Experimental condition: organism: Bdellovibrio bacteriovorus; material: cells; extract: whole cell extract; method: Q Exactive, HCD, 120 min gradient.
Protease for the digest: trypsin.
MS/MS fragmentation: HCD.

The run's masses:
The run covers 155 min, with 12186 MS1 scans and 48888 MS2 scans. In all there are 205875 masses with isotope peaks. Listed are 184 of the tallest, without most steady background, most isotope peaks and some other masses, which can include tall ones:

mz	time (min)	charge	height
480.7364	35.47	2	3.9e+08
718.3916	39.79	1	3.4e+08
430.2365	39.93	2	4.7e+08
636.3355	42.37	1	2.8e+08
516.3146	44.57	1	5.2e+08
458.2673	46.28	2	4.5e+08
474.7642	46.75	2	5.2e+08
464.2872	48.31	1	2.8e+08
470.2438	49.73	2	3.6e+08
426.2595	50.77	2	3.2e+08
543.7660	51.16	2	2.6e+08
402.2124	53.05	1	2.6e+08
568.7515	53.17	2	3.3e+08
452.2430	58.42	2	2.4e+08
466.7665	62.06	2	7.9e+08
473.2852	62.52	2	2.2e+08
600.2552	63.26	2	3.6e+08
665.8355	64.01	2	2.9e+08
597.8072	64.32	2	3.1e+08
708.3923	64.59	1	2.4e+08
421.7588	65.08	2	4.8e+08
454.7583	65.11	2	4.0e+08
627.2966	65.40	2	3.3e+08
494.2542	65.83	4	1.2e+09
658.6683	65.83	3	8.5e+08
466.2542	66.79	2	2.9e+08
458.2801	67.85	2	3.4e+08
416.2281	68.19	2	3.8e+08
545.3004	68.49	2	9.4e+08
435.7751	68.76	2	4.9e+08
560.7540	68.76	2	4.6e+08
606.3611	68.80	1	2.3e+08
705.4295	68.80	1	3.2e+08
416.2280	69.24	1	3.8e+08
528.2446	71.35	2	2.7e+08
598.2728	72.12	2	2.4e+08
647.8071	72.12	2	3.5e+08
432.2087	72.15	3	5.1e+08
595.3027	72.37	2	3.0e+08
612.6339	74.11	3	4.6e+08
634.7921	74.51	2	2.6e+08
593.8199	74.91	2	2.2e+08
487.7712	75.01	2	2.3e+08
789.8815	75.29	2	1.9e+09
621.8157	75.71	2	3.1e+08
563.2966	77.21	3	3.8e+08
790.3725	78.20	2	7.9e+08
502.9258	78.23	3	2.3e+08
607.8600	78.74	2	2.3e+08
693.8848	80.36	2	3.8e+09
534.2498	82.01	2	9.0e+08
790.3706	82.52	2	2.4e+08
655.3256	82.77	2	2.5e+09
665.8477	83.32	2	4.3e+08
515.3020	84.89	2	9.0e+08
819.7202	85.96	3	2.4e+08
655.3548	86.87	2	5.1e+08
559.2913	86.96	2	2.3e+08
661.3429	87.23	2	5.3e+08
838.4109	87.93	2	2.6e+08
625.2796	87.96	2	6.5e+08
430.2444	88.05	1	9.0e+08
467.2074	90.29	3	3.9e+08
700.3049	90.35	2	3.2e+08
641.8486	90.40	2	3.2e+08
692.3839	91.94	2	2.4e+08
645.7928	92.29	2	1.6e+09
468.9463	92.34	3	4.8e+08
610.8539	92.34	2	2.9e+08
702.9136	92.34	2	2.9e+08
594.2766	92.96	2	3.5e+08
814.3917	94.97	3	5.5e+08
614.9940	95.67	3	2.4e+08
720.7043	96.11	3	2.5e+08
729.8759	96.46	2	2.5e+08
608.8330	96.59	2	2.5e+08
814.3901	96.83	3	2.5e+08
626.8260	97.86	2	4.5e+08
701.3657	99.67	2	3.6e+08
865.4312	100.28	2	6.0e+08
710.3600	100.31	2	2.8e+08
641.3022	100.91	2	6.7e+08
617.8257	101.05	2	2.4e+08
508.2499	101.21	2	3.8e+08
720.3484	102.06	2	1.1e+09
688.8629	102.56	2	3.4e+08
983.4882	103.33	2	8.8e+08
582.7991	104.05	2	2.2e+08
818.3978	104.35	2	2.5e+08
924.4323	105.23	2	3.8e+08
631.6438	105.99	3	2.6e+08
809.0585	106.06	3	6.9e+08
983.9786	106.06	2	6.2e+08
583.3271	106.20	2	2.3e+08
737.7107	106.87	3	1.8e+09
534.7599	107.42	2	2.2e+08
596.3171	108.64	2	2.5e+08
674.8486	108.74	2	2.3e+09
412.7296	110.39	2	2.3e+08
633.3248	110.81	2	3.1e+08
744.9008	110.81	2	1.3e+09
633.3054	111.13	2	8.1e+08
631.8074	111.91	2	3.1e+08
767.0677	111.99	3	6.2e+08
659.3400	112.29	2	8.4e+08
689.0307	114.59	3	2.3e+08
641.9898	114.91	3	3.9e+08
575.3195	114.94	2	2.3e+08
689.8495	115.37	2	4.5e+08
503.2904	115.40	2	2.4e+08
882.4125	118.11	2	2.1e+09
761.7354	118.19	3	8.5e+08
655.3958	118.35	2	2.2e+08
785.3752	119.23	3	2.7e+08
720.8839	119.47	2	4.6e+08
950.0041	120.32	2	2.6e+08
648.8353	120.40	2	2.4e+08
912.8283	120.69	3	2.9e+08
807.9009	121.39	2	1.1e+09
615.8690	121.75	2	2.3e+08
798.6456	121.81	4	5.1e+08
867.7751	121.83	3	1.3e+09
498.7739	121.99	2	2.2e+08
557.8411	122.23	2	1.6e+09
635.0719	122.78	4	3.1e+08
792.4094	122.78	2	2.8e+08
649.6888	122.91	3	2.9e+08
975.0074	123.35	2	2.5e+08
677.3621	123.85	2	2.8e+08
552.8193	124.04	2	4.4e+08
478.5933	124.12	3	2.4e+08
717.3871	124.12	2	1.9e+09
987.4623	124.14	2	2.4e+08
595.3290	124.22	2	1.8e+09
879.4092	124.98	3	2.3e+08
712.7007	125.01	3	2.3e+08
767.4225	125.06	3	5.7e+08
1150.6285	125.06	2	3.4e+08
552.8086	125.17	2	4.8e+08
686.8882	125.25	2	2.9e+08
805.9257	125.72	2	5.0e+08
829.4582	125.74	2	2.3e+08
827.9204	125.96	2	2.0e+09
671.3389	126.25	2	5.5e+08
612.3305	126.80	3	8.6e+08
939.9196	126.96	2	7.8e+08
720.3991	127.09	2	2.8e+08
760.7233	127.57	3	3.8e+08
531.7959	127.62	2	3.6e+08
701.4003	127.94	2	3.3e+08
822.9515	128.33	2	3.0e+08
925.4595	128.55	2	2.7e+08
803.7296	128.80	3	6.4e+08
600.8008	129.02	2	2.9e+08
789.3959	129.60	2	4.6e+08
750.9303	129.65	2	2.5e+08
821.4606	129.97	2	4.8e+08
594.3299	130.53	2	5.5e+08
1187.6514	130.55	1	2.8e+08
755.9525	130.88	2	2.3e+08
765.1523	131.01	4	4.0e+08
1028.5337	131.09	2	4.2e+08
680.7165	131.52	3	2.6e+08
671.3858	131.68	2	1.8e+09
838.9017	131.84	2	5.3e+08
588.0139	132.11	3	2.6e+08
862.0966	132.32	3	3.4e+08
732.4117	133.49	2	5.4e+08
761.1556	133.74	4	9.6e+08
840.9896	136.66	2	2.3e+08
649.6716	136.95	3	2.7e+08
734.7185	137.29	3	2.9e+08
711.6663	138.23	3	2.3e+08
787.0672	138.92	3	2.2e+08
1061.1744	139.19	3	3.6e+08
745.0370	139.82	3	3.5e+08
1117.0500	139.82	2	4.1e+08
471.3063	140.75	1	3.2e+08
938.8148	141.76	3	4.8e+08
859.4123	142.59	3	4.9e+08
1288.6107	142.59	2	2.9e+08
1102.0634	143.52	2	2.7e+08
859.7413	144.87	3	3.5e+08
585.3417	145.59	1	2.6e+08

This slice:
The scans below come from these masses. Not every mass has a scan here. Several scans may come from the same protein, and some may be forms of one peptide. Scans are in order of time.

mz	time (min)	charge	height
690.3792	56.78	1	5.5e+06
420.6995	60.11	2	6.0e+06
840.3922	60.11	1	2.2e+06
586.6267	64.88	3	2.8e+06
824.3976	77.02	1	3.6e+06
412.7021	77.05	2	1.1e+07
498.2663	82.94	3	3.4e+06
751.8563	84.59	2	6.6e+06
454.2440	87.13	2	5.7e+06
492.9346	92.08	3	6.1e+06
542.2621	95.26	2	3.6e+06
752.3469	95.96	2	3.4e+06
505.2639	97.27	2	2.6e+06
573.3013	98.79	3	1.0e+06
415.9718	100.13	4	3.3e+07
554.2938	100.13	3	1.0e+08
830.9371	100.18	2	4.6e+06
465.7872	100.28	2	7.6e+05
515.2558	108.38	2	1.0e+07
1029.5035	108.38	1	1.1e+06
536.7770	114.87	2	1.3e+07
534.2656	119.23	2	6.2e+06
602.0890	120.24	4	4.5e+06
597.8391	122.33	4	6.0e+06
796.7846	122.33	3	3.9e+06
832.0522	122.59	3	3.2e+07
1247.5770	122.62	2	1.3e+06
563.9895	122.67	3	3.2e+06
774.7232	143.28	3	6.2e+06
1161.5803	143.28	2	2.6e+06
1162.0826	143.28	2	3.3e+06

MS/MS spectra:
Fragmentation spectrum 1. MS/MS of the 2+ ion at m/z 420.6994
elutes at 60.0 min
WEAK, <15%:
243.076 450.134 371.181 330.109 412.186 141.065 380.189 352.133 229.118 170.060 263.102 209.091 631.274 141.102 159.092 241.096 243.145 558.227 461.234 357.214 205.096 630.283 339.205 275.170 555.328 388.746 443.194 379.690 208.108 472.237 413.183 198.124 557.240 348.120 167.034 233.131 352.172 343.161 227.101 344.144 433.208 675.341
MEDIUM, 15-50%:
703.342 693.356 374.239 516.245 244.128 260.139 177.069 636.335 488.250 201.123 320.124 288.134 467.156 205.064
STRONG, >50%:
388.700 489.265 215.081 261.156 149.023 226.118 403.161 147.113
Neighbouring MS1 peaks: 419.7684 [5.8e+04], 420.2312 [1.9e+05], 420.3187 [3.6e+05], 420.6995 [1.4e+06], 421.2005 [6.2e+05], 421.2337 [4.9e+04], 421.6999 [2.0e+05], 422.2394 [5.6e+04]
Match: M[+15.9949]GFDLNK, probability 0.99
Labelled peaks:
* 388.700 = parent-CH4SO^2+
* 489.265 = y4
* 261.156 = y2
* 403.161 = b4-CH4SO
* 147.113 = y1
* 693.356 = y6
* 374.239 = y3
* 516.245 = b5-CH4SO
* 244.128 = y2-NH3
* 177.069 = a2
* 636.335 = y5
* 320.124 = int GFD
* 288.134 = b3-CH4SO
* 467.156 = b4
* 205.064 = b2
* 412.186 = parent-NH3^2+
* 141.065 = b2-CH4SO
* 352.133 = b3
* 243.145 = y2-H2O
* 357.214 = y3-NH3
* 472.237 = y4-NH3
* 343.161 = int DLN
* 433.208 = int GFDL
* 675.341 = y6-H2O

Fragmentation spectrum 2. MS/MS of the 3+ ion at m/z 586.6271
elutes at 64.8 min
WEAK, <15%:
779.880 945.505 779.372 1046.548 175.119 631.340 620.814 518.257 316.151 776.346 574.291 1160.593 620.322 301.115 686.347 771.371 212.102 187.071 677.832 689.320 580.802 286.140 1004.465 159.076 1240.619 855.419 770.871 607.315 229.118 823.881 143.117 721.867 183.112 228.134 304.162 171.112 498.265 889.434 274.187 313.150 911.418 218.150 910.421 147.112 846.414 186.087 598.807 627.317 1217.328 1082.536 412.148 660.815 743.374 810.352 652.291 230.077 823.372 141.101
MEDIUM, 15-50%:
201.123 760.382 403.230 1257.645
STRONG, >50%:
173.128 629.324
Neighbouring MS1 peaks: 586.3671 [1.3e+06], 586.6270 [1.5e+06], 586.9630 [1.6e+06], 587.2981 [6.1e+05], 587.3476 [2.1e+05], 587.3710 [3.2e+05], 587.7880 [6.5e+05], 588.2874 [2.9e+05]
Match: SLDANPNTK[+57.0215]ELDVER, probability 0.90
Labelled peaks:
* 173.128 = a2
* 629.324 = y10^2+
* 201.123 = b2
* 760.382 = y6
* 403.230 = y3
* 1257.645 = y10
* 779.880 = y13^2+ iso1
* 945.505 = y7
* 779.372 = y13^2+
* 1046.548 = y8
* 175.119 = y1
* 631.340 = y5
* 620.814 = b11^2+
* 518.257 = y4
* 316.151 = b3
* 1160.593 = y9
* 620.322 = y10-H2O^2+
* 301.115 = int DAN
* 686.347 = y11^2+
* 771.371 = y13-NH3^2+ iso1
* 212.102 = int NP
* 187.071 = int DA
* 677.832 = y11-NH3^2+
* 580.802 = y9^2+
* 159.076 = int DA-CO
* 1240.619 = b11
* 770.871 = y13-NH3^2+
* 229.118 = int LD
* 721.867 = y12^2+
* 183.112 = b2-H2O
* 304.162 = y2
* 498.265 = int PNTK[+57.0215]
* 313.150 = int PNT
* 186.087 = int AN

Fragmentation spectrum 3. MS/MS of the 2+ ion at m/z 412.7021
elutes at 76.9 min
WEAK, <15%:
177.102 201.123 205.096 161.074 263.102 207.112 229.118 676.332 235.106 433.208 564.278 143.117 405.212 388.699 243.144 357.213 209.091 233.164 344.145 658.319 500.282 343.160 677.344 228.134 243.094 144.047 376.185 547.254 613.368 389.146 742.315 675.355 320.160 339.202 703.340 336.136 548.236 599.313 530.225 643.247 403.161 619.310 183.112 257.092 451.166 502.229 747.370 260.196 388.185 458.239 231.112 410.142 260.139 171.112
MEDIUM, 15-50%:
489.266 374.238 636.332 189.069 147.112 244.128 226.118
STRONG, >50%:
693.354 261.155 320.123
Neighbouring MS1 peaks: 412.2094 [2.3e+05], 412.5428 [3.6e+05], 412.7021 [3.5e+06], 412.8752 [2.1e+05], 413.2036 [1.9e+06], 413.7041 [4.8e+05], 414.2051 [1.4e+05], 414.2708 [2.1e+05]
Relative to scan 1, the neutral mass is about 15.99 Da lighter. Recurring here: that scan's y1, y2, y3, y4, y5 and y6. Shifted by that mass: scan 1's b2 to 189.069, b3 to 336.136, b4 to 451.166.
Match: MGFDLNK, probability 0.99
Labelled peaks:
* 693.354 = y6
* 261.155 = y2
* 320.123 = int GFD
* 489.266 = y4
* 374.238 = y3
* 636.332 = y5
* 189.069 = b2
* 147.112 = y1
* 244.128 = y2-NH3
* 177.102 = int GF-CO
* 201.123 = int DL-CO
* 205.096 = int GF
* 161.074 = a2
* 263.102 = int FD
* 229.118 = int DL
* 676.332 = y6-NH3
* 235.106 = int FD-CO
* 433.208 = int GFDL
* 243.144 = y2-H2O
* 357.213 = y3-NH3
* 343.160 = int DLN
* 228.134 = int LN
* 376.185 = int FDL
* 336.136 = b3
* 619.310 = y5-NH3
* 451.166 = b4

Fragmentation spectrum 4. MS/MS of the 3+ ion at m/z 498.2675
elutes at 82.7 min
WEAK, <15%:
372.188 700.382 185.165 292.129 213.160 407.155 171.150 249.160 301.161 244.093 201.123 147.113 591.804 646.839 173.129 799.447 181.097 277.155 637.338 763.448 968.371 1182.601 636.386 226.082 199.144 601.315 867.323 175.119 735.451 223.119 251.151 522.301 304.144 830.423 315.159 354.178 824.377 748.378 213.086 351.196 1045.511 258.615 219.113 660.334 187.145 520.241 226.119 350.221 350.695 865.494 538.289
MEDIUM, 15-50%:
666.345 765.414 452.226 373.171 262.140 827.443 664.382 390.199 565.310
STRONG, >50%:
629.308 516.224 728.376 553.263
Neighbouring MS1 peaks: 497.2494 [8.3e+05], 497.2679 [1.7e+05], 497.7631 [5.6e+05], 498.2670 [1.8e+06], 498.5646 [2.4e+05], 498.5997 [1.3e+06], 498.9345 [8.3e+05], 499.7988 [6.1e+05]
Match: M[+15.9949]RPDLVVLYQDK, probability 0.99
Labelled peaks:
* 629.308 = b5
* 516.224 = b4
* 728.376 = b6
* 553.263 = y4
* 666.345 = y5
* 765.414 = y6
* 452.226 = b4-CH4SO
* 373.171 = y3-NH3
* 262.140 = y2
* 827.443 = b7
* 664.382 = b6-CH4SO
* 390.199 = y3
* 565.310 = b5-CH4SO
* 372.188 = y3-H2O
* 700.382 = a6
* 185.165 = int LV-CO
* 292.129 = int YQ
* 213.160 = int LV
* 407.155 = int YQD
* 171.150 = int VV-CO
* 249.160 = int LY-CO
* 244.093 = int QD
* 147.113 = y1
* 799.447 = a7
* 277.155 = int LY
* 763.448 = b7-CH4SO
* 199.144 = int VV
* 601.315 = a5
* 304.144 = b2
* 315.159 = b5^2+
* 213.086 = int PD
* 258.615 = b4^2+
* 520.241 = int LYQD
* 538.289 = y9-NH3^2+

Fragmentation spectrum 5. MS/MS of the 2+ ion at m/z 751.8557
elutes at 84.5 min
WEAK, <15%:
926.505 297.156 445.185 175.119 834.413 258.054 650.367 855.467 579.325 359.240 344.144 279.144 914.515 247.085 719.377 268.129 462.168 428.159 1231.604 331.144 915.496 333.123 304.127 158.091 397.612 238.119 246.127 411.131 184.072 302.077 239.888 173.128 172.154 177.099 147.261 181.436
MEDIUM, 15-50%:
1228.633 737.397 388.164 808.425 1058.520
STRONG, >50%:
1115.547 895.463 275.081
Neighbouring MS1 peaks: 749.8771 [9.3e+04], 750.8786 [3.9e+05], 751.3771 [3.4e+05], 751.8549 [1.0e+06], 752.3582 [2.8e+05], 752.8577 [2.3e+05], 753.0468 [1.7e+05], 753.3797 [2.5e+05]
Match: NC[+57.0215]LGYSASAGYAIR, probability 0.99
Labelled peaks:
* 1115.547 = y11
* 895.463 = y9
* 275.081 = b2
* 1228.633 = y12
* 737.397 = y7
* 388.164 = b3
* 808.425 = y8
* 1058.520 = y10
* 445.185 = b4
* 175.119 = y1
* 258.054 = b2-NH3
* 650.367 = y6
* 579.325 = y5
* 359.240 = y3
* 247.085 = a2
* 719.377 = y7-H2O
* 428.159 = b4-NH3
* 331.144 = int C[+57.0215]LG
* 158.091 = y1-NH3
Likely interfering peptide: M[+15.9949]GQEIAGVIEANPR, charge 2, m/z 750.88; its peaks: b3 333.123, b4 462.168, y8 855.467, y9 926.505

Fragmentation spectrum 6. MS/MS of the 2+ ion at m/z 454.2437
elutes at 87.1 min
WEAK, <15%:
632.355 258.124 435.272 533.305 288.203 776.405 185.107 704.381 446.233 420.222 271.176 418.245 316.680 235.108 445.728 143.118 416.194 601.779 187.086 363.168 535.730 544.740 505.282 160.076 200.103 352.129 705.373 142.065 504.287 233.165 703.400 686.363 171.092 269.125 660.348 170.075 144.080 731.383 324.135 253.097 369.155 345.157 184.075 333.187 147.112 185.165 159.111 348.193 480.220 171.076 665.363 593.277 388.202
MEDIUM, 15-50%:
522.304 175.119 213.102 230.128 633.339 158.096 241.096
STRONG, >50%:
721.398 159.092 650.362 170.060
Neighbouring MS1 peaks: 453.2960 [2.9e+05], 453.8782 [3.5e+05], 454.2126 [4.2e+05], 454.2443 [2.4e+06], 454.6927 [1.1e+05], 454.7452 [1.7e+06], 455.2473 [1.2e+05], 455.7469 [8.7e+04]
Match: WAQSFLR, probability 0.99
Labelled peaks:
* 721.398 = y6
* 159.092 = imm. W
* 650.362 = y5
* 522.304 = y4
* 175.119 = y1
* 230.128 = a2
* 633.339 = y5-NH3
* 632.355 = y5-H2O
* 258.124 = b2
* 435.272 = y3
* 288.203 = y2
* 271.176 = y2-NH3
* 418.245 = y3-NH3
* 316.680 = y5-H2O^2+
* 235.108 = int SF
* 445.728 = parent-NH3^2+
* 363.168 = int QSF
* 505.282 = y4-NH3
* 200.103 = int AQ
* 369.155 = b3-NH3
* 345.157 = int QSF-H2O
* 348.193 = int SFL

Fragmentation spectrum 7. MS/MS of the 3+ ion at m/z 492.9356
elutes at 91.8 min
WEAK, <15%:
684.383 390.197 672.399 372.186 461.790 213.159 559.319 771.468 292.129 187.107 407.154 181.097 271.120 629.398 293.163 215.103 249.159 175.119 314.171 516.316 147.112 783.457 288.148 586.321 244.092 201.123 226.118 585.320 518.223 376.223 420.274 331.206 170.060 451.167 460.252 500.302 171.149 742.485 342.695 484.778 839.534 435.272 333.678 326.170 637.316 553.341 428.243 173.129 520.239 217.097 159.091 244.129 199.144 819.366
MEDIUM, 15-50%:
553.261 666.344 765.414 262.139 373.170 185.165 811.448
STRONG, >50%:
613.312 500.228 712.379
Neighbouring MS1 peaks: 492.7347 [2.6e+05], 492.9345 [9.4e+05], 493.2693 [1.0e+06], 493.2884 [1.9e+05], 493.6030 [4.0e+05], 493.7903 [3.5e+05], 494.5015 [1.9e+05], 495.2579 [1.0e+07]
Against scan 4, this peptide measures about 16.00 Da lighter. The peaks in common include scan 4's y1, y2, y3, y4, y5 and y6. Shifted by that mass: that scan's b2 to 288.148, b4 to 500.228, b5 to 613.312, b6 to 712.379, b7 to 811.448.
Match: MRPDLVVLYQDK, probability 0.99
Labelled peaks:
* 613.312 = b5
* 500.228 = b4
* 712.379 = b6
* 553.261 = y4
* 666.344 = y5
* 765.414 = y6
* 262.139 = y2
* 373.170 = y3-NH3
* 185.165 = int LV-CO
* 811.448 = b7
* 684.383 = a6
* 390.197 = y3
* 372.186 = y3-H2O
* 213.159 = int LV
* 292.129 = int YQ
* 407.154 = int YQD
* 271.120 = b2-NH3
* 147.112 = y1
* 783.457 = a7
* 288.148 = b2
* 586.321 = y10-H2O^2+
* 244.092 = int QD
* 585.320 = a5
* 376.223 = int VLY
* 171.149 = int VV-CO
* 333.678 = y5^2+
* 326.170 = int PDL
* 520.239 = int LYQD
* 244.129 = y2-H2O
* 199.144 = int VV

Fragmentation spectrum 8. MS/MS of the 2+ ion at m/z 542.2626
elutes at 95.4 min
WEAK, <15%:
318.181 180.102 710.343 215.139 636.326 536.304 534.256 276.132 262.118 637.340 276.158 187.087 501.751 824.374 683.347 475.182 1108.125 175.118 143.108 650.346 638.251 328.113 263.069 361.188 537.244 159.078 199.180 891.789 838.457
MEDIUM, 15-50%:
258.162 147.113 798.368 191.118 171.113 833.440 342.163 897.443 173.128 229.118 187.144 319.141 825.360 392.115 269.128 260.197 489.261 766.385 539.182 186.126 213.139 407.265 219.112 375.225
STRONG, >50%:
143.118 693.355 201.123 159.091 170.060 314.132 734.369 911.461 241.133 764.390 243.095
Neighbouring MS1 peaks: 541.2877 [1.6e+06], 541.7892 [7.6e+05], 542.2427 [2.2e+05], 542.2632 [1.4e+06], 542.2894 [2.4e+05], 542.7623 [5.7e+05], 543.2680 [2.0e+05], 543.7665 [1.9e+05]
Match: WVDM[+15.9949]EFIK, probability 0.99
Labelled peaks:
* 159.091 = imm. W
* 734.369 = y6-CH4SO
* 258.162 = a2
* 147.113 = y1
* 798.368 = y6
* 833.440 = y7-CH4SO
* 897.443 = y7
* 260.197 = y2
* 407.265 = y3
* 536.304 = y4
* 683.347 = y5
Likely interfering peptide: AVFAGFNVEK, charge 2, m/z 541.29; its peaks: b2 171.113, b3 318.181, y3 375.225, y6 693.355, y7 764.390, y8 911.461

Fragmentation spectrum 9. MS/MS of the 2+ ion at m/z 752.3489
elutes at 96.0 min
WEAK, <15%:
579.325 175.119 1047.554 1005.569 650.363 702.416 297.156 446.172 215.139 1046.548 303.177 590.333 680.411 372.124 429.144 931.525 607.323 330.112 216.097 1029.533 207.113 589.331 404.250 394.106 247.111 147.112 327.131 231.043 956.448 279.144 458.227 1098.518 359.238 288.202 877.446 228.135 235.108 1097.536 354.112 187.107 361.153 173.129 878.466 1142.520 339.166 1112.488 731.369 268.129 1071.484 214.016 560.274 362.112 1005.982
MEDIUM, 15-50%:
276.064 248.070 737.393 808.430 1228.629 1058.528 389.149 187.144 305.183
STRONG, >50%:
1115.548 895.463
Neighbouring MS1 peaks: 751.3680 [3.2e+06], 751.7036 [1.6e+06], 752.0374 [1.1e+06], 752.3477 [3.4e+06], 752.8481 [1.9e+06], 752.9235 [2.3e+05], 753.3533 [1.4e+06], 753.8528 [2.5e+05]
Compared with scan 5, the neutral mass is about 0.99 Da heavier. The peaks in common include scan 5's y5, y6, y7, y8, y9, y10, y11 and y12. Shifted by that mass: that scan's b2 to 276.064, b3 to 389.149, b4 to 446.172.
Match: N[+0.9840]C[+57.0215]LGYSASAGYAIR, probability 0.99
Labelled peaks:
* 1115.548 = y11
* 895.463 = y9
* 276.064 = b2
* 248.070 = a2
* 737.393 = y7
* 808.430 = y8
* 1228.629 = y12
* 1058.528 = y10
* 389.149 = b3
* 579.325 = y5
* 175.119 = y1
* 650.363 = y6
* 446.172 = b4
* 372.124 = b3-NH3
* 429.144 = b4-NH3
* 216.097 = int SAG
* 207.113 = int YA-CO
* 1098.518 = y11-NH3
* 359.238 = y3
* 288.202 = y2
* 877.446 = y9-H2O
* 235.108 = int YA
* 1097.536 = y11-H2O
* 361.153 = a3

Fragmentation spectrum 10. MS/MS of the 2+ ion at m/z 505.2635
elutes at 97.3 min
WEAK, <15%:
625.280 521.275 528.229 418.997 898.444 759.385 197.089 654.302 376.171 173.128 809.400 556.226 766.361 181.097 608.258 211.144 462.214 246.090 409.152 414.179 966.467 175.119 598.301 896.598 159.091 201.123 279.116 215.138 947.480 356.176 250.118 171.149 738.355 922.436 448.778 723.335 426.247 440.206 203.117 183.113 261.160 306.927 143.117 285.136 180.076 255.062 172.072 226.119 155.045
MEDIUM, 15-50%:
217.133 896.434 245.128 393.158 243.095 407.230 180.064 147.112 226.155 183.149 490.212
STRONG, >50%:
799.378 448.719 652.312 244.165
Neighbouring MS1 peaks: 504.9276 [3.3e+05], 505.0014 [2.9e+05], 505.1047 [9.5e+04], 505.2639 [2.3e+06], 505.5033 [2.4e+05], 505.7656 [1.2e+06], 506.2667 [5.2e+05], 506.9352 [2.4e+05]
Match: IPFMNYPK, probability 0.70; alternatively LPFMNYPK, probability 0.25
Labelled peaks under the best match:
* 799.378 = y6
* 448.719 = y7^2+
* 652.312 = y5
* 244.165 = y2
* 217.133 = int PF-CO
* 896.434 = y7
* 245.128 = int PF
* 393.158 = int FMN
* 407.230 = y3
* 147.112 = y1
* 226.155 = y2-H2O
* 183.149 = a2
* 490.212 = int PFMN
* 521.275 = y4
* 376.171 = int PFM
* 556.226 = int FMNY
* 766.361 = b6
* 211.144 = b2
* 246.090 = int MN
* 409.152 = int MNY
* 279.116 = int FM
* 440.206 = y7-NH3^2+

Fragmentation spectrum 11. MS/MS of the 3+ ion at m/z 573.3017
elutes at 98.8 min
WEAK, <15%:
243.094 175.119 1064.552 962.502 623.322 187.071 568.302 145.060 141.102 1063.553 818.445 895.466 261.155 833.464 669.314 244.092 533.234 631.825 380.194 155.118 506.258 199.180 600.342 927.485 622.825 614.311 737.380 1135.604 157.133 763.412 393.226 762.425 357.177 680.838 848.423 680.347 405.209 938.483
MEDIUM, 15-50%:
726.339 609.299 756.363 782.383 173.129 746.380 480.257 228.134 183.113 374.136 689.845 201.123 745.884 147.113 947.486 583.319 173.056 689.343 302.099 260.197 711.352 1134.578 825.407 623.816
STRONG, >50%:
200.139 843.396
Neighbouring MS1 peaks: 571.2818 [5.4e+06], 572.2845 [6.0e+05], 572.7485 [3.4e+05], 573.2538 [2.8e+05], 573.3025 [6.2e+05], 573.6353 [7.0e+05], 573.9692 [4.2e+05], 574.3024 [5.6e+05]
Match: NLLDQATEHLH[+57.0215]ELK, probability 0.60; alternatively NLLDQATEHLHE[+57.0215]LK, probability 0.10; alternatively another sequence or form, probability 0.30
Labelled peaks under the best match:
* 200.139 = a2
* 228.134 = b2
* 689.845 = y11^2+ iso1
* 745.884 = y12^2+
* 147.113 = y1
* 583.319 = y4
* 689.343 = y11^2+
* 260.197 = y2
* 1134.578 = y9
* 1064.552 = y8 iso1
* 962.502 = y7
* 623.322 = y10-NH3^2+
* 1063.553 = y8
* 833.464 = y6
* 631.825 = y10^2+
* 380.194 = int EHL
* 622.825 = y10-H2O^2+
* 357.177 = int LDQ

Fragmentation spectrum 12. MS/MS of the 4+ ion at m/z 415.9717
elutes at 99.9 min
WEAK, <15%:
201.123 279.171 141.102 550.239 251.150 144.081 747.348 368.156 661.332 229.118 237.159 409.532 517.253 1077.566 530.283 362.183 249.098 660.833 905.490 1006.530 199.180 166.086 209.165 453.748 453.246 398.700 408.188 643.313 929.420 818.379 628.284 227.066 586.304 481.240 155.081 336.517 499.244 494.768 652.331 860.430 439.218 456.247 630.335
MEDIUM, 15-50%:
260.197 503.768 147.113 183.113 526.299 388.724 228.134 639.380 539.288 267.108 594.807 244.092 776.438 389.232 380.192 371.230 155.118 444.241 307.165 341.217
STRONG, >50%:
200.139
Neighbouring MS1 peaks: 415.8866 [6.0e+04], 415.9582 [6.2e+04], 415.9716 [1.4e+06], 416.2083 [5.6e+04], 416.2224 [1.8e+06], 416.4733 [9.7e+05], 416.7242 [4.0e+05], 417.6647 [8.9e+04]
Match: NLLDQATEHLHELK, probability 0.99
Labelled peaks:
* 200.139 = a2
* 260.197 = y2
* 503.768 = y8^2+
* 147.113 = y1
* 526.299 = y4
* 388.724 = y6^2+
* 228.134 = b2
* 639.380 = y5
* 539.288 = y9^2+
* 267.108 = int EH
* 594.807 = y10-NH3^2+
* 244.092 = int DQ
* 776.438 = y6
* 380.192 = int EHL
* 371.230 = y3-H2O
* 444.241 = y7-H2O^2+
* 341.217 = b3
* 201.123 = int LD-CO
* 251.150 = int HL
* 368.156 = int TEH
* 661.332 = y11^2+ iso1
* 229.118 = int LD
* 517.253 = int EHLH
* 1077.566 = y9
* 530.283 = y9-H2O^2+
* 362.183 = int EHL-H2O
* 249.098 = int EH-H2O
* 660.833 = y11^2+
* 905.490 = y7
* 1006.530 = y8
* 453.748 = y7^2+ iso1
* 453.246 = y7^2+
* 481.240 = int TEHL
* 494.768 = y8-H2O^2+
* 439.218 = b4-NH3
* 456.247 = b4

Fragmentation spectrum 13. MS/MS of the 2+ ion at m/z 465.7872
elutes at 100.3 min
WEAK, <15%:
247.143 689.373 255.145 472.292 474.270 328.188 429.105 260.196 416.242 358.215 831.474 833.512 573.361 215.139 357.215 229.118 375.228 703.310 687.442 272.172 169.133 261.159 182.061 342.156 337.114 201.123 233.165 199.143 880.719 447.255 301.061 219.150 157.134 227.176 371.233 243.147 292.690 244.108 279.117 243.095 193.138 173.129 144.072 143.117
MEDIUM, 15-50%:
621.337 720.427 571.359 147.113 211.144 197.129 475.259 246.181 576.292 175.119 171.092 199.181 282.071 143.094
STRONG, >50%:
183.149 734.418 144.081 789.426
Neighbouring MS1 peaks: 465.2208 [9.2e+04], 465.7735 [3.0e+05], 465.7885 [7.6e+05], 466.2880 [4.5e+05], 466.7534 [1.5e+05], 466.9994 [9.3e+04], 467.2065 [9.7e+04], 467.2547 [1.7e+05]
Match: PIFVVEVK, probability 0.98
Labelled peaks:
* 183.149 = a2
* 720.427 = y6
* 147.113 = y1
* 211.144 = b2
* 246.181 = y2
* 328.188 = int VVE
* 358.215 = b3
* 833.512 = y7
* 573.361 = y5
* 357.215 = y3-H2O
* 375.228 = y3

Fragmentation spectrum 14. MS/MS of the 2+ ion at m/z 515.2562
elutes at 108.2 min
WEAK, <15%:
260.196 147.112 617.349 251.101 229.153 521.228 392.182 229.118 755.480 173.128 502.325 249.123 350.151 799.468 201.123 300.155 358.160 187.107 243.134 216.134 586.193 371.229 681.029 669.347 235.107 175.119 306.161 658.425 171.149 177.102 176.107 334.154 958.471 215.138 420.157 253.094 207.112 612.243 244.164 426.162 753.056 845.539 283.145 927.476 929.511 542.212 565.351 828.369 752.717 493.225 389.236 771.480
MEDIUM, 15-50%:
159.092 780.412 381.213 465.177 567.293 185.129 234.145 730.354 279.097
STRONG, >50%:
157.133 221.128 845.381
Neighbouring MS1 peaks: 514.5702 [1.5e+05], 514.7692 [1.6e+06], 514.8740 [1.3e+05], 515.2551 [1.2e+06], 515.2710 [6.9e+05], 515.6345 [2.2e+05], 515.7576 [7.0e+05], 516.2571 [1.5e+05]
Match: AIDYWFSK, probability 0.99
Labelled peaks:
* 157.133 = a2
* 845.381 = y6
* 159.092 = imm. W
* 381.213 = y3
* 465.177 = int DYW
* 567.293 = y4
* 185.129 = b2
* 234.145 = y2
* 730.354 = y5
* 279.097 = int DY
* 147.112 = y1
* 251.101 = int DY-CO
* 392.182 = int IDY
* 229.118 = int ID
* 350.151 = int YW
* 201.123 = int ID-CO
* 300.155 = b3
* 216.134 = y2-H2O
* 235.107 = int FS
* 306.161 = int WF-CO
* 334.154 = int WF
* 958.471 = y7
* 207.112 = int FS-CO
* 612.243 = int DYWF

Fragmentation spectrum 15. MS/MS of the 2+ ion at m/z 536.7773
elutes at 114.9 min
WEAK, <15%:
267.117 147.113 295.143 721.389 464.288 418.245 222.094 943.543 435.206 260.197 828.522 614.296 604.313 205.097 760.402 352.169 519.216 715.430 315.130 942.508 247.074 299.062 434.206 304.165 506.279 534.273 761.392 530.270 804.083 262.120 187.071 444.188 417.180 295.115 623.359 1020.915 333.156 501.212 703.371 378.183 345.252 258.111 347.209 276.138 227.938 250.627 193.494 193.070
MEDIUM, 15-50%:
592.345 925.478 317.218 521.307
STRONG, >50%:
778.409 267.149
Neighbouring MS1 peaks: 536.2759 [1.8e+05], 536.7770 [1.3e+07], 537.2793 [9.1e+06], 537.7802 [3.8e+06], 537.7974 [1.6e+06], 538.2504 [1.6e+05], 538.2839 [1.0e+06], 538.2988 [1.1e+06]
Match: FFGEAGFGLK, probability 0.99
Labelled peaks:
* 778.409 = y8
* 267.149 = a2
* 592.345 = y6
* 925.478 = y9
* 317.218 = y3
* 521.307 = y5
* 147.113 = y1
* 295.143 = b2
* 721.389 = y7
* 464.288 = y4
* 260.197 = y2
* 205.097 = int FG
* 760.402 = y8-H2O
* 352.169 = b3
* 315.130 = int GEAG
* 761.392 = y8-NH3
* 262.120 = int GFG
* 187.071 = int GE
* 333.156 = int AGFG
* 703.371 = y7-H2O
* 258.111 = int GEA

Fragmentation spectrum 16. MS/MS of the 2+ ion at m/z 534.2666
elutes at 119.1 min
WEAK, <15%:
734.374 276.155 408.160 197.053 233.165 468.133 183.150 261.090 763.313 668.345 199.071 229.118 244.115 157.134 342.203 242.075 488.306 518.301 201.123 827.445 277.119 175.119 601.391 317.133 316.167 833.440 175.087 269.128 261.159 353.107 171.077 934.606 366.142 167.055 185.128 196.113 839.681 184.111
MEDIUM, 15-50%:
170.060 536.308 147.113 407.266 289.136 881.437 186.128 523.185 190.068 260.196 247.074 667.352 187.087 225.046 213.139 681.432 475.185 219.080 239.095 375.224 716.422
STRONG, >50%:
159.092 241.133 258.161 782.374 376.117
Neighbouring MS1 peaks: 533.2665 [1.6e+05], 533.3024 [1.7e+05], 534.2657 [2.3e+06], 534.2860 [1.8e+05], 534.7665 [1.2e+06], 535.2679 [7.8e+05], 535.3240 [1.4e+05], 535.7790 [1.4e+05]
Relative to scan 8, the neutral mass is about 15.99 Da lighter. The peaks in common include scan 8's y1, y2, y3 and y4. Shifted by that mass: scan 8's y5 to 667.352, y6 to 782.374, y7 to 881.437.
Match: WVDMEFIK, probability 0.99
Labelled peaks:
* 159.092 = imm. W
* 258.161 = a2
* 782.374 = y6
* 376.117 = int DME
* 536.308 = y4
* 147.113 = y1
* 407.266 = y3
* 881.437 = y7
* 523.185 = int DMEF
* 260.196 = y2
* 667.352 = y5
* 475.185 = int VDME
* 408.160 = int MEF
* 518.301 = y4-H2O

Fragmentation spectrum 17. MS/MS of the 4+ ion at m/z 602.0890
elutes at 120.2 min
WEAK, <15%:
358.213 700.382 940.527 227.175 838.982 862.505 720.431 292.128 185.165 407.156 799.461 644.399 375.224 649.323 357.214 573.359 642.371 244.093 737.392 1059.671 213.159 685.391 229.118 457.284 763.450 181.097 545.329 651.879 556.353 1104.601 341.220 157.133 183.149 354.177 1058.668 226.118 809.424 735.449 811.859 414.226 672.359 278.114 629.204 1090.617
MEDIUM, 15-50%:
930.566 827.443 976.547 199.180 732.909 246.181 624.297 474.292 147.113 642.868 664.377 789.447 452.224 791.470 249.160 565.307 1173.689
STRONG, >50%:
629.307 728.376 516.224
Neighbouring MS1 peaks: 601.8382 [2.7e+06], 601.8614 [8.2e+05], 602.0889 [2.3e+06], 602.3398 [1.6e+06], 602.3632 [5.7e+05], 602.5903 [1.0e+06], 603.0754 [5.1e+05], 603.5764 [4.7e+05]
Match: M[+15.9949]RPDLVVLYQDKPIFVVEVK selected as M+1, probability 0.99
Labelled peaks:
* 629.307 = b5
* 728.376 = b6
* 516.224 = b4
* 930.566 = y8
* 827.443 = b7
* 732.909 = y12^2+
* 246.181 = y2
* 474.292 = y4
* 147.113 = y1
* 642.868 = y11-NH3^2+
* 664.377 = b6-CH4SO
* 789.447 = y13^2+
* 452.224 = b4-CH4SO
* 565.307 = b5-CH4SO
* 1173.689 = y10
* 358.213 = int PIF
* 700.382 = a6
* 940.527 = b8
* 838.982 = y14^2+
* 720.431 = y6
* 292.128 = int YQ
* 185.165 = int LV-CO
* 407.156 = int YQD
* 375.224 = y3
* 357.214 = y3-H2O
* 573.359 = y5
* 642.371 = y11-H2O^2+
* 244.093 = int QD
* 1059.671 = y9 iso1
* 213.159 = int LV
* 685.391 = int PIFVVE
* 229.118 = int DL
* 457.284 = int PIFV
* 763.450 = b7-CH4SO
* 556.353 = int PIFVV
* 1058.668 = y9
* 414.226 = b7^2+

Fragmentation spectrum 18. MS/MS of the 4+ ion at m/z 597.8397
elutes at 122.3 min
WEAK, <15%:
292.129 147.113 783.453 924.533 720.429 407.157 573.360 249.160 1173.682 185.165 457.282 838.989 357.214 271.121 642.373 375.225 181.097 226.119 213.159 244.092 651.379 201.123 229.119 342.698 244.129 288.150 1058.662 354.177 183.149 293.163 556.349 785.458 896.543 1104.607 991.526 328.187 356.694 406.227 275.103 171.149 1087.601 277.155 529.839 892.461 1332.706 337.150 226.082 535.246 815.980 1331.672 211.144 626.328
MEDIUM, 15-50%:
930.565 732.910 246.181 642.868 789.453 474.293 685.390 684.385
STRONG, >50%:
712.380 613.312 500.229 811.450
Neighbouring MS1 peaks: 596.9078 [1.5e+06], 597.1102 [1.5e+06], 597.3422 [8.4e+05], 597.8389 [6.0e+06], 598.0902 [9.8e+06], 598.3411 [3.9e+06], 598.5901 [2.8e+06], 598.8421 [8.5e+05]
Relative to scan 7, the neutral mass is about 911.54 Da heavier. Recurring here: scan 7's b2, b4, b5, b6, b7 and y1. Shifted by that mass, divided by the ion's charge: that scan's y2 to 1173.682 (y10 here), y5^2+ to 789.453 (y13^2+ here).
Match: MRPDLVVLYQDKPIFVVEVK, probability 0.99
Labelled peaks:
* 712.380 = b6
* 613.312 = b5
* 500.229 = b4
* 811.450 = b7
* 930.565 = y8
* 732.910 = y12^2+
* 246.181 = y2
* 642.868 = y11-NH3^2+
* 789.453 = y13^2+
* 474.293 = y4
* 685.390 = int PIFVVE
* 684.385 = a6
* 292.129 = int YQ
* 147.113 = y1
* 783.453 = a7
* 924.533 = b8
* 720.429 = y6
* 407.157 = int YQD
* 573.360 = y5
* 249.160 = int LY-CO
* 1173.682 = y10
* 185.165 = int LV-CO
* 457.282 = int PIFV
* 838.989 = y14^2+
* 357.214 = y3-H2O
* 271.121 = b2-NH3
* 642.373 = y11-H2O^2+
* 375.225 = y3
* 213.159 = int LV
* 244.092 = int QD
* 651.379 = y11^2+
* 201.123 = int DL-CO
* 229.119 = int DL
* 244.129 = int DK
* 288.150 = b2
* 1058.662 = y9
* 183.149 = int PI-CO
* 556.349 = int PIFVV
* 896.543 = a8
* 328.187 = int DLV
* 356.694 = b6^2+
* 406.227 = b7^2+
* 1087.601 = b9
* 277.155 = int LY
* 529.839 = y9^2+
* 211.144 = int PI

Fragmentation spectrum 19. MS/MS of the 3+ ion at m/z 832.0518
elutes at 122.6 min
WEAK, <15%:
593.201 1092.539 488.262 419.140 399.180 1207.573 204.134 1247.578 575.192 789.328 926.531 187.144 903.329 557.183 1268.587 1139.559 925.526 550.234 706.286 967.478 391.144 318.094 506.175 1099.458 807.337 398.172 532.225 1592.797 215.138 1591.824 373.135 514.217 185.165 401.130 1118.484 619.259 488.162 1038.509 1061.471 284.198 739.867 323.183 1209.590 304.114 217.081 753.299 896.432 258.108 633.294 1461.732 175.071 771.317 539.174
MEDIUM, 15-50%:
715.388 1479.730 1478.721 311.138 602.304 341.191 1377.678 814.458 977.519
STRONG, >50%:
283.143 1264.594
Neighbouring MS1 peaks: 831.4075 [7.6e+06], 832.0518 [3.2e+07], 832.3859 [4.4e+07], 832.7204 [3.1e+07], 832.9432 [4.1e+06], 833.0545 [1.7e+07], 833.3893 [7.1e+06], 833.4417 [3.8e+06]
Match: YFSSTDSDITLGDDYVLNFHGK, probability 0.99
Labelled peaks:
* 283.143 = a2
* 1264.594 = y11
* 715.388 = y6
* 1479.730 = y13 iso1
* 1478.721 = y13
* 311.138 = b2
* 602.304 = y5
* 341.191 = y3
* 1377.678 = y12
* 814.458 = y7
* 977.519 = y8
* 1092.539 = y9
* 488.262 = y4
* 419.140 = int TDSD
* 399.180 = int NFH
* 1207.573 = y10
* 204.134 = y2
* 1247.578 = y11-NH3
* 187.144 = int IT-CO
* 903.329 = b8
* 391.144 = int SSTD
* 318.094 = int DSD
* 1099.458 = b10-H2O
* 398.172 = b3
* 215.138 = int IT
* 1591.824 = y14
* 739.867 = y13^2+
* 323.183 = y3-H2O
* 304.114 = int STD
* 217.081 = int TD
* 175.071 = int SS

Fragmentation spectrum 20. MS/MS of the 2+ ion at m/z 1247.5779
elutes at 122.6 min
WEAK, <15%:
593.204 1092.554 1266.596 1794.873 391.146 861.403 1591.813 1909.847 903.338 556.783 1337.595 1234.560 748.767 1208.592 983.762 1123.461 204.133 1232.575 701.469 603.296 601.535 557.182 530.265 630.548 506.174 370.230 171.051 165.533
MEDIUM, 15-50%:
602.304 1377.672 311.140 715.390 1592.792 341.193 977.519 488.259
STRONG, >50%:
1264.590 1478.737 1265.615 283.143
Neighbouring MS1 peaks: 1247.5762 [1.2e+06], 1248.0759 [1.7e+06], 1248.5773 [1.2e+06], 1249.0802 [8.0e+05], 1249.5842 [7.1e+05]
Same neutral mass as scan 19, in a different charge state and at about the same time. The peaks in common include scan 19's y5, y6, y8, y9, y11, y12, y13 and y14.
Match: YFSSTDSDITLGDDYVLNFHGK, probability 0.99
Labelled peaks:
* 1264.590 = y11
* 1478.737 = y13
* 283.143 = a2
* 602.304 = y5
* 1377.672 = y12
* 311.140 = b2
* 715.390 = y6
* 341.193 = y3
* 977.519 = y8
* 488.259 = y4
* 1092.554 = y9
* 391.146 = int SSTD
* 1591.813 = y14
* 903.338 = b8
* 204.133 = y2

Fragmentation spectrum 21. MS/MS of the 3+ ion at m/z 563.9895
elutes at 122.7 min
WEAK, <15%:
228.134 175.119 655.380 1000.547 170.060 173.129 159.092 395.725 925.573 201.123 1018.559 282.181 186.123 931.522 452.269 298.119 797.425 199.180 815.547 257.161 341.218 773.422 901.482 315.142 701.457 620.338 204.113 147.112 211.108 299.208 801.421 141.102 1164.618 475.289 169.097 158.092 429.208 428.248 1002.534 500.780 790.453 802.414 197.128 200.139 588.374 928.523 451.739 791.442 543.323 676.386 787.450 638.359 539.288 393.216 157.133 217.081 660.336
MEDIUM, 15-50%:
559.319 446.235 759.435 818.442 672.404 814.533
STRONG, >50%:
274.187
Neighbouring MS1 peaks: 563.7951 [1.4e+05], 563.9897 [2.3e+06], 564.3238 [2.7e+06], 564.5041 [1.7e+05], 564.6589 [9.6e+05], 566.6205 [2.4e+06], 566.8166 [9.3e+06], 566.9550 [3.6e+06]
Match: VQLK[+57.0215]EYLSLIGDVR, probability 0.90
Labelled peaks:
* 274.187 = y2
* 559.319 = y5
* 446.235 = y4
* 759.435 = y7
* 818.442 = b6
* 672.404 = y6
* 228.134 = b2
* 175.119 = y1
* 655.380 = b5
* 1000.547 = b8-H2O
* 173.129 = int LS-CO
* 201.123 = int LS
* 1018.559 = b8
* 931.522 = b7
* 257.161 = y2-NH3
* 341.218 = b3
* 211.108 = b2-NH3
* 299.208 = int LK[+57.0215]
* 801.421 = b6-NH3
* 1164.618 = y10
* 158.092 = y1-NH3
* 429.208 = y4-NH3
* 428.248 = y8-NH3^2+
* 500.780 = b8-H2O^2+
* 200.139 = a2

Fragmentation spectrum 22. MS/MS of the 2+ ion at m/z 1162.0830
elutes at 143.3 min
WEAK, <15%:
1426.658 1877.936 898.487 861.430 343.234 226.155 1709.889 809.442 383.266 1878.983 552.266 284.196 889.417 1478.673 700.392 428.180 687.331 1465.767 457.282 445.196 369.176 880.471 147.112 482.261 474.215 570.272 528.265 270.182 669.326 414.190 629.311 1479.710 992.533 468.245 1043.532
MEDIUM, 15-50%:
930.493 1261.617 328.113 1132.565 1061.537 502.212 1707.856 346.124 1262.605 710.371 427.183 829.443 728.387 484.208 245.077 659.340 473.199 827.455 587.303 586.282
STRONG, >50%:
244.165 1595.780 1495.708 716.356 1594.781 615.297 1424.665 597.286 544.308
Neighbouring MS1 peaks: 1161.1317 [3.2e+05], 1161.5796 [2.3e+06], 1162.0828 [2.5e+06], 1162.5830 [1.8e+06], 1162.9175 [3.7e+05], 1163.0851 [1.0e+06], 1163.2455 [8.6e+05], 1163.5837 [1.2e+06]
Match: DETVGLIVAYEAMTLGDSNVPK selected as M+1, probability 0.99
Labelled peaks:
* 244.165 = y2
* 1595.780 = y15 iso1
* 1495.708 = y14
* 716.356 = y7
* 1594.781 = y15
* 615.297 = b6
* 1424.665 = y13
* 597.286 = b6-H2O
* 544.308 = y5
* 930.493 = y9
* 1261.617 = b12
* 328.113 = b3-H2O
* 1132.565 = y11
* 1061.537 = b10
* 502.212 = b5
* 1707.856 = y16
* 346.124 = b3
* 710.371 = b7-H2O
* 427.183 = b4-H2O
* 829.443 = y8
* 728.387 = b7
* 484.208 = b5-H2O
* 245.077 = b2
* 659.340 = y6
* 827.455 = b8
* 587.303 = a6
* 1877.936 = y18
* 898.487 = b9
* 343.234 = y3
* 226.155 = y2-H2O
* 809.442 = b8-H2O
* 383.266 = int VGLI
* 284.196 = int GLI
* 1478.673 = y14-NH3
* 700.392 = a7
* 457.282 = y4
* 445.196 = b4
* 880.471 = b9-H2O
* 147.112 = y1
* 474.215 = a5
* 270.182 = int VGL
* 1043.532 = b10-H2O

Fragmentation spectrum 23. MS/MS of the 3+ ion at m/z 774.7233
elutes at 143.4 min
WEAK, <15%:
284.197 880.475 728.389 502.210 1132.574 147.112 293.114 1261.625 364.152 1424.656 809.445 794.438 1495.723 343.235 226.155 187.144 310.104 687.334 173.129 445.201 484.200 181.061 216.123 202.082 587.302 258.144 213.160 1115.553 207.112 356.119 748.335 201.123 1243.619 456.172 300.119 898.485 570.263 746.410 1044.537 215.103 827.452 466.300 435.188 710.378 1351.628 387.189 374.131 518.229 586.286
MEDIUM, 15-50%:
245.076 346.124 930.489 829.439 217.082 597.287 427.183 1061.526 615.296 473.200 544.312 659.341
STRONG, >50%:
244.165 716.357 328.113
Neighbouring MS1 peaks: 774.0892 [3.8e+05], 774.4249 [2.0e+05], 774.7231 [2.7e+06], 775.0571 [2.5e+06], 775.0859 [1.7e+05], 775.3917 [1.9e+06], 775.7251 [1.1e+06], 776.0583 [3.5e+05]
Match: DETVGLIVAYEAMTLGDSNVPK, probability 0.99
Labelled peaks:
* 244.165 = y2
* 716.357 = y7
* 328.113 = b3-H2O
* 245.076 = b2
* 346.124 = b3
* 930.489 = y9
* 829.439 = y8
* 217.082 = a2
* 597.287 = b6-H2O
* 427.183 = b4-H2O
* 1061.526 = y10
* 615.296 = b6
* 544.312 = y5
* 659.341 = y6
* 284.197 = int GLI
* 880.475 = b9-H2O
* 728.389 = b7
* 502.210 = b5
* 1132.574 = y11
* 147.112 = y1
* 293.114 = int YE
* 1261.625 = b12
* 364.152 = int AYE
* 1424.656 = y13
* 809.445 = b8-H2O
* 1495.723 = y14
* 343.235 = y3
* 226.155 = y2-H2O
* 173.129 = int TV-CO
* 445.201 = b4
* 484.200 = b5-H2O
* 202.082 = int SN
* 587.302 = a6
* 258.144 = int TVG
* 213.160 = int IV
* 1115.553 = y11-NH3
* 201.123 = int TV
* 1243.619 = b12-H2O
* 898.485 = b9
* 827.452 = b8
* 435.188 = int AYEA
* 710.378 = b7-H2O
* 387.189 = int ETVG
* 374.131 = int GDSN

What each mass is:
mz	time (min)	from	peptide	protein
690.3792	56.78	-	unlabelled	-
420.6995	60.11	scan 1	M[+15.9949]GFDLNK	Restriction endonuclease type I HsdR N-terminal domain-containing protein (Q6MJU5)
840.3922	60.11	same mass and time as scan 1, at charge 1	M[+15.9949]GFDLNK	Restriction endonuclease type I HsdR N-terminal domain-containing protein (Q6MJU5)
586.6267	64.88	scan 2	SLDANPNTK[+57.0215]ELDVER	Restriction endonuclease type I HsdR N-terminal domain-containing protein (Q6MJU5)
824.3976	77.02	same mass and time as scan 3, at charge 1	MGFDLNK	Restriction endonuclease type I HsdR N-terminal domain-containing protein (Q6MJU5)
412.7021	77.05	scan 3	MGFDLNK	Restriction endonuclease type I HsdR N-terminal domain-containing protein (Q6MJU5)
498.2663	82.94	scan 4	M[+15.9949]RPDLVVLYQDK	Restriction endonuclease type I HsdR N-terminal domain-containing protein (Q6MJU5)
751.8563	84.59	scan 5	NC[+57.0215]LGYSASAGYAIR	Restriction endonuclease type I HsdR N-terminal domain-containing protein (Q6MJU5)
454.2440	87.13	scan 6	WAQSFLR	Restriction endonuclease type I HsdR N-terminal domain-containing protein (Q6MJU5)
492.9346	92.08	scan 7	MRPDLVVLYQDK	Restriction endonuclease type I HsdR N-terminal domain-containing protein (Q6MJU5)
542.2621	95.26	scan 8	WVDM[+15.9949]EFIK	Uncharacterized protein (Q6MQH0)
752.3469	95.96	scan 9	N[+0.9840]C[+57.0215]LGYSASAGYAIR	Restriction endonuclease type I HsdR N-terminal domain-containing protein (Q6MJU5)
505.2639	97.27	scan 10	IPFMNYPK (I or L uncertain)	Uncharacterized protein (Q6MQH0)
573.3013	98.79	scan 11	NLLDQATEHLH[+57.0215]ELK (uncertain)	Restriction endonuclease type I HsdR N-terminal domain-containing protein (Q6MJU5), if the peptide is right
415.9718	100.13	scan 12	NLLDQATEHLHELK	Restriction endonuclease type I HsdR N-terminal domain-containing protein (Q6MJU5)
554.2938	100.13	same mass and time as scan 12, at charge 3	NLLDQATEHLHELK	Restriction endonuclease type I HsdR N-terminal domain-containing protein (Q6MJU5)
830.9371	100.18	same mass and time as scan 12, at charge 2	NLLDQATEHLHELK	Restriction endonuclease type I HsdR N-terminal domain-containing protein (Q6MJU5)
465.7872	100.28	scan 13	PIFVVEVK	Restriction endonuclease type I HsdR N-terminal domain-containing protein (Q6MJU5)
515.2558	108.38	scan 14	AIDYWFSK	Uncharacterized protein (Q6MQH0)
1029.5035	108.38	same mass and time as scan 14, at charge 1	AIDYWFSK	Uncharacterized protein (Q6MQH0)
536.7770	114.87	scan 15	FFGEAGFGLK	Uncharacterized protein (Q6MQH0)
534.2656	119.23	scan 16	WVDMEFIK	Uncharacterized protein (Q6MQH0)
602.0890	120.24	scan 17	M[+15.9949]RPDLVVLYQDKPIFVVEVK selected as M+1	Restriction endonuclease type I HsdR N-terminal domain-containing protein (Q6MJU5)
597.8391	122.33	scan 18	MRPDLVVLYQDKPIFVVEVK	Restriction endonuclease type I HsdR N-terminal domain-containing protein (Q6MJU5)
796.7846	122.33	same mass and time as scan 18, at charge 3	MRPDLVVLYQDKPIFVVEVK	Restriction endonuclease type I HsdR N-terminal domain-containing protein (Q6MJU5)
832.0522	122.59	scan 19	YFSSTDSDITLGDDYVLNFHGK	Uncharacterized protein (Q6MQH0)
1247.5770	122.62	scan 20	YFSSTDSDITLGDDYVLNFHGK	Uncharacterized protein (Q6MQH0)
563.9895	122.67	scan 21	VQLK[+57.0215]EYLSLIGDVR	Restriction endonuclease type I HsdR N-terminal domain-containing protein (Q6MJU5)
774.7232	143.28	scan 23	DETVGLIVAYEAMTLGDSNVPK	Uncharacterized protein (Q6MQH0)
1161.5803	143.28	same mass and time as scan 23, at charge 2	DETVGLIVAYEAMTLGDSNVPK	Uncharacterized protein (Q6MQH0)
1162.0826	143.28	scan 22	DETVGLIVAYEAMTLGDSNVPK selected as M+1	Uncharacterized protein (Q6MQH0)

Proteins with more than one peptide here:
- Scans 1, 2, 3, 4, 5, 6, 7, 9, 12, 13, 17, 18 and 21: 9 peptides of Restriction endonuclease type I HsdR N-terminal domain-containing protein (Bd2673, Q6MJU5). These scans cover residues 13-62, 70-89, 91-97 and 105-118 of its 305 residues. Scan 11 may belong here too.
- Scans 8, 10, 14, 15, 16, 19, 20, 22 and 23: 6 peptides of Uncharacterized protein (Bd0498, Q6MQH0). These scans cover residues 490-511, 525-570 and 577-586 of its 614 residues.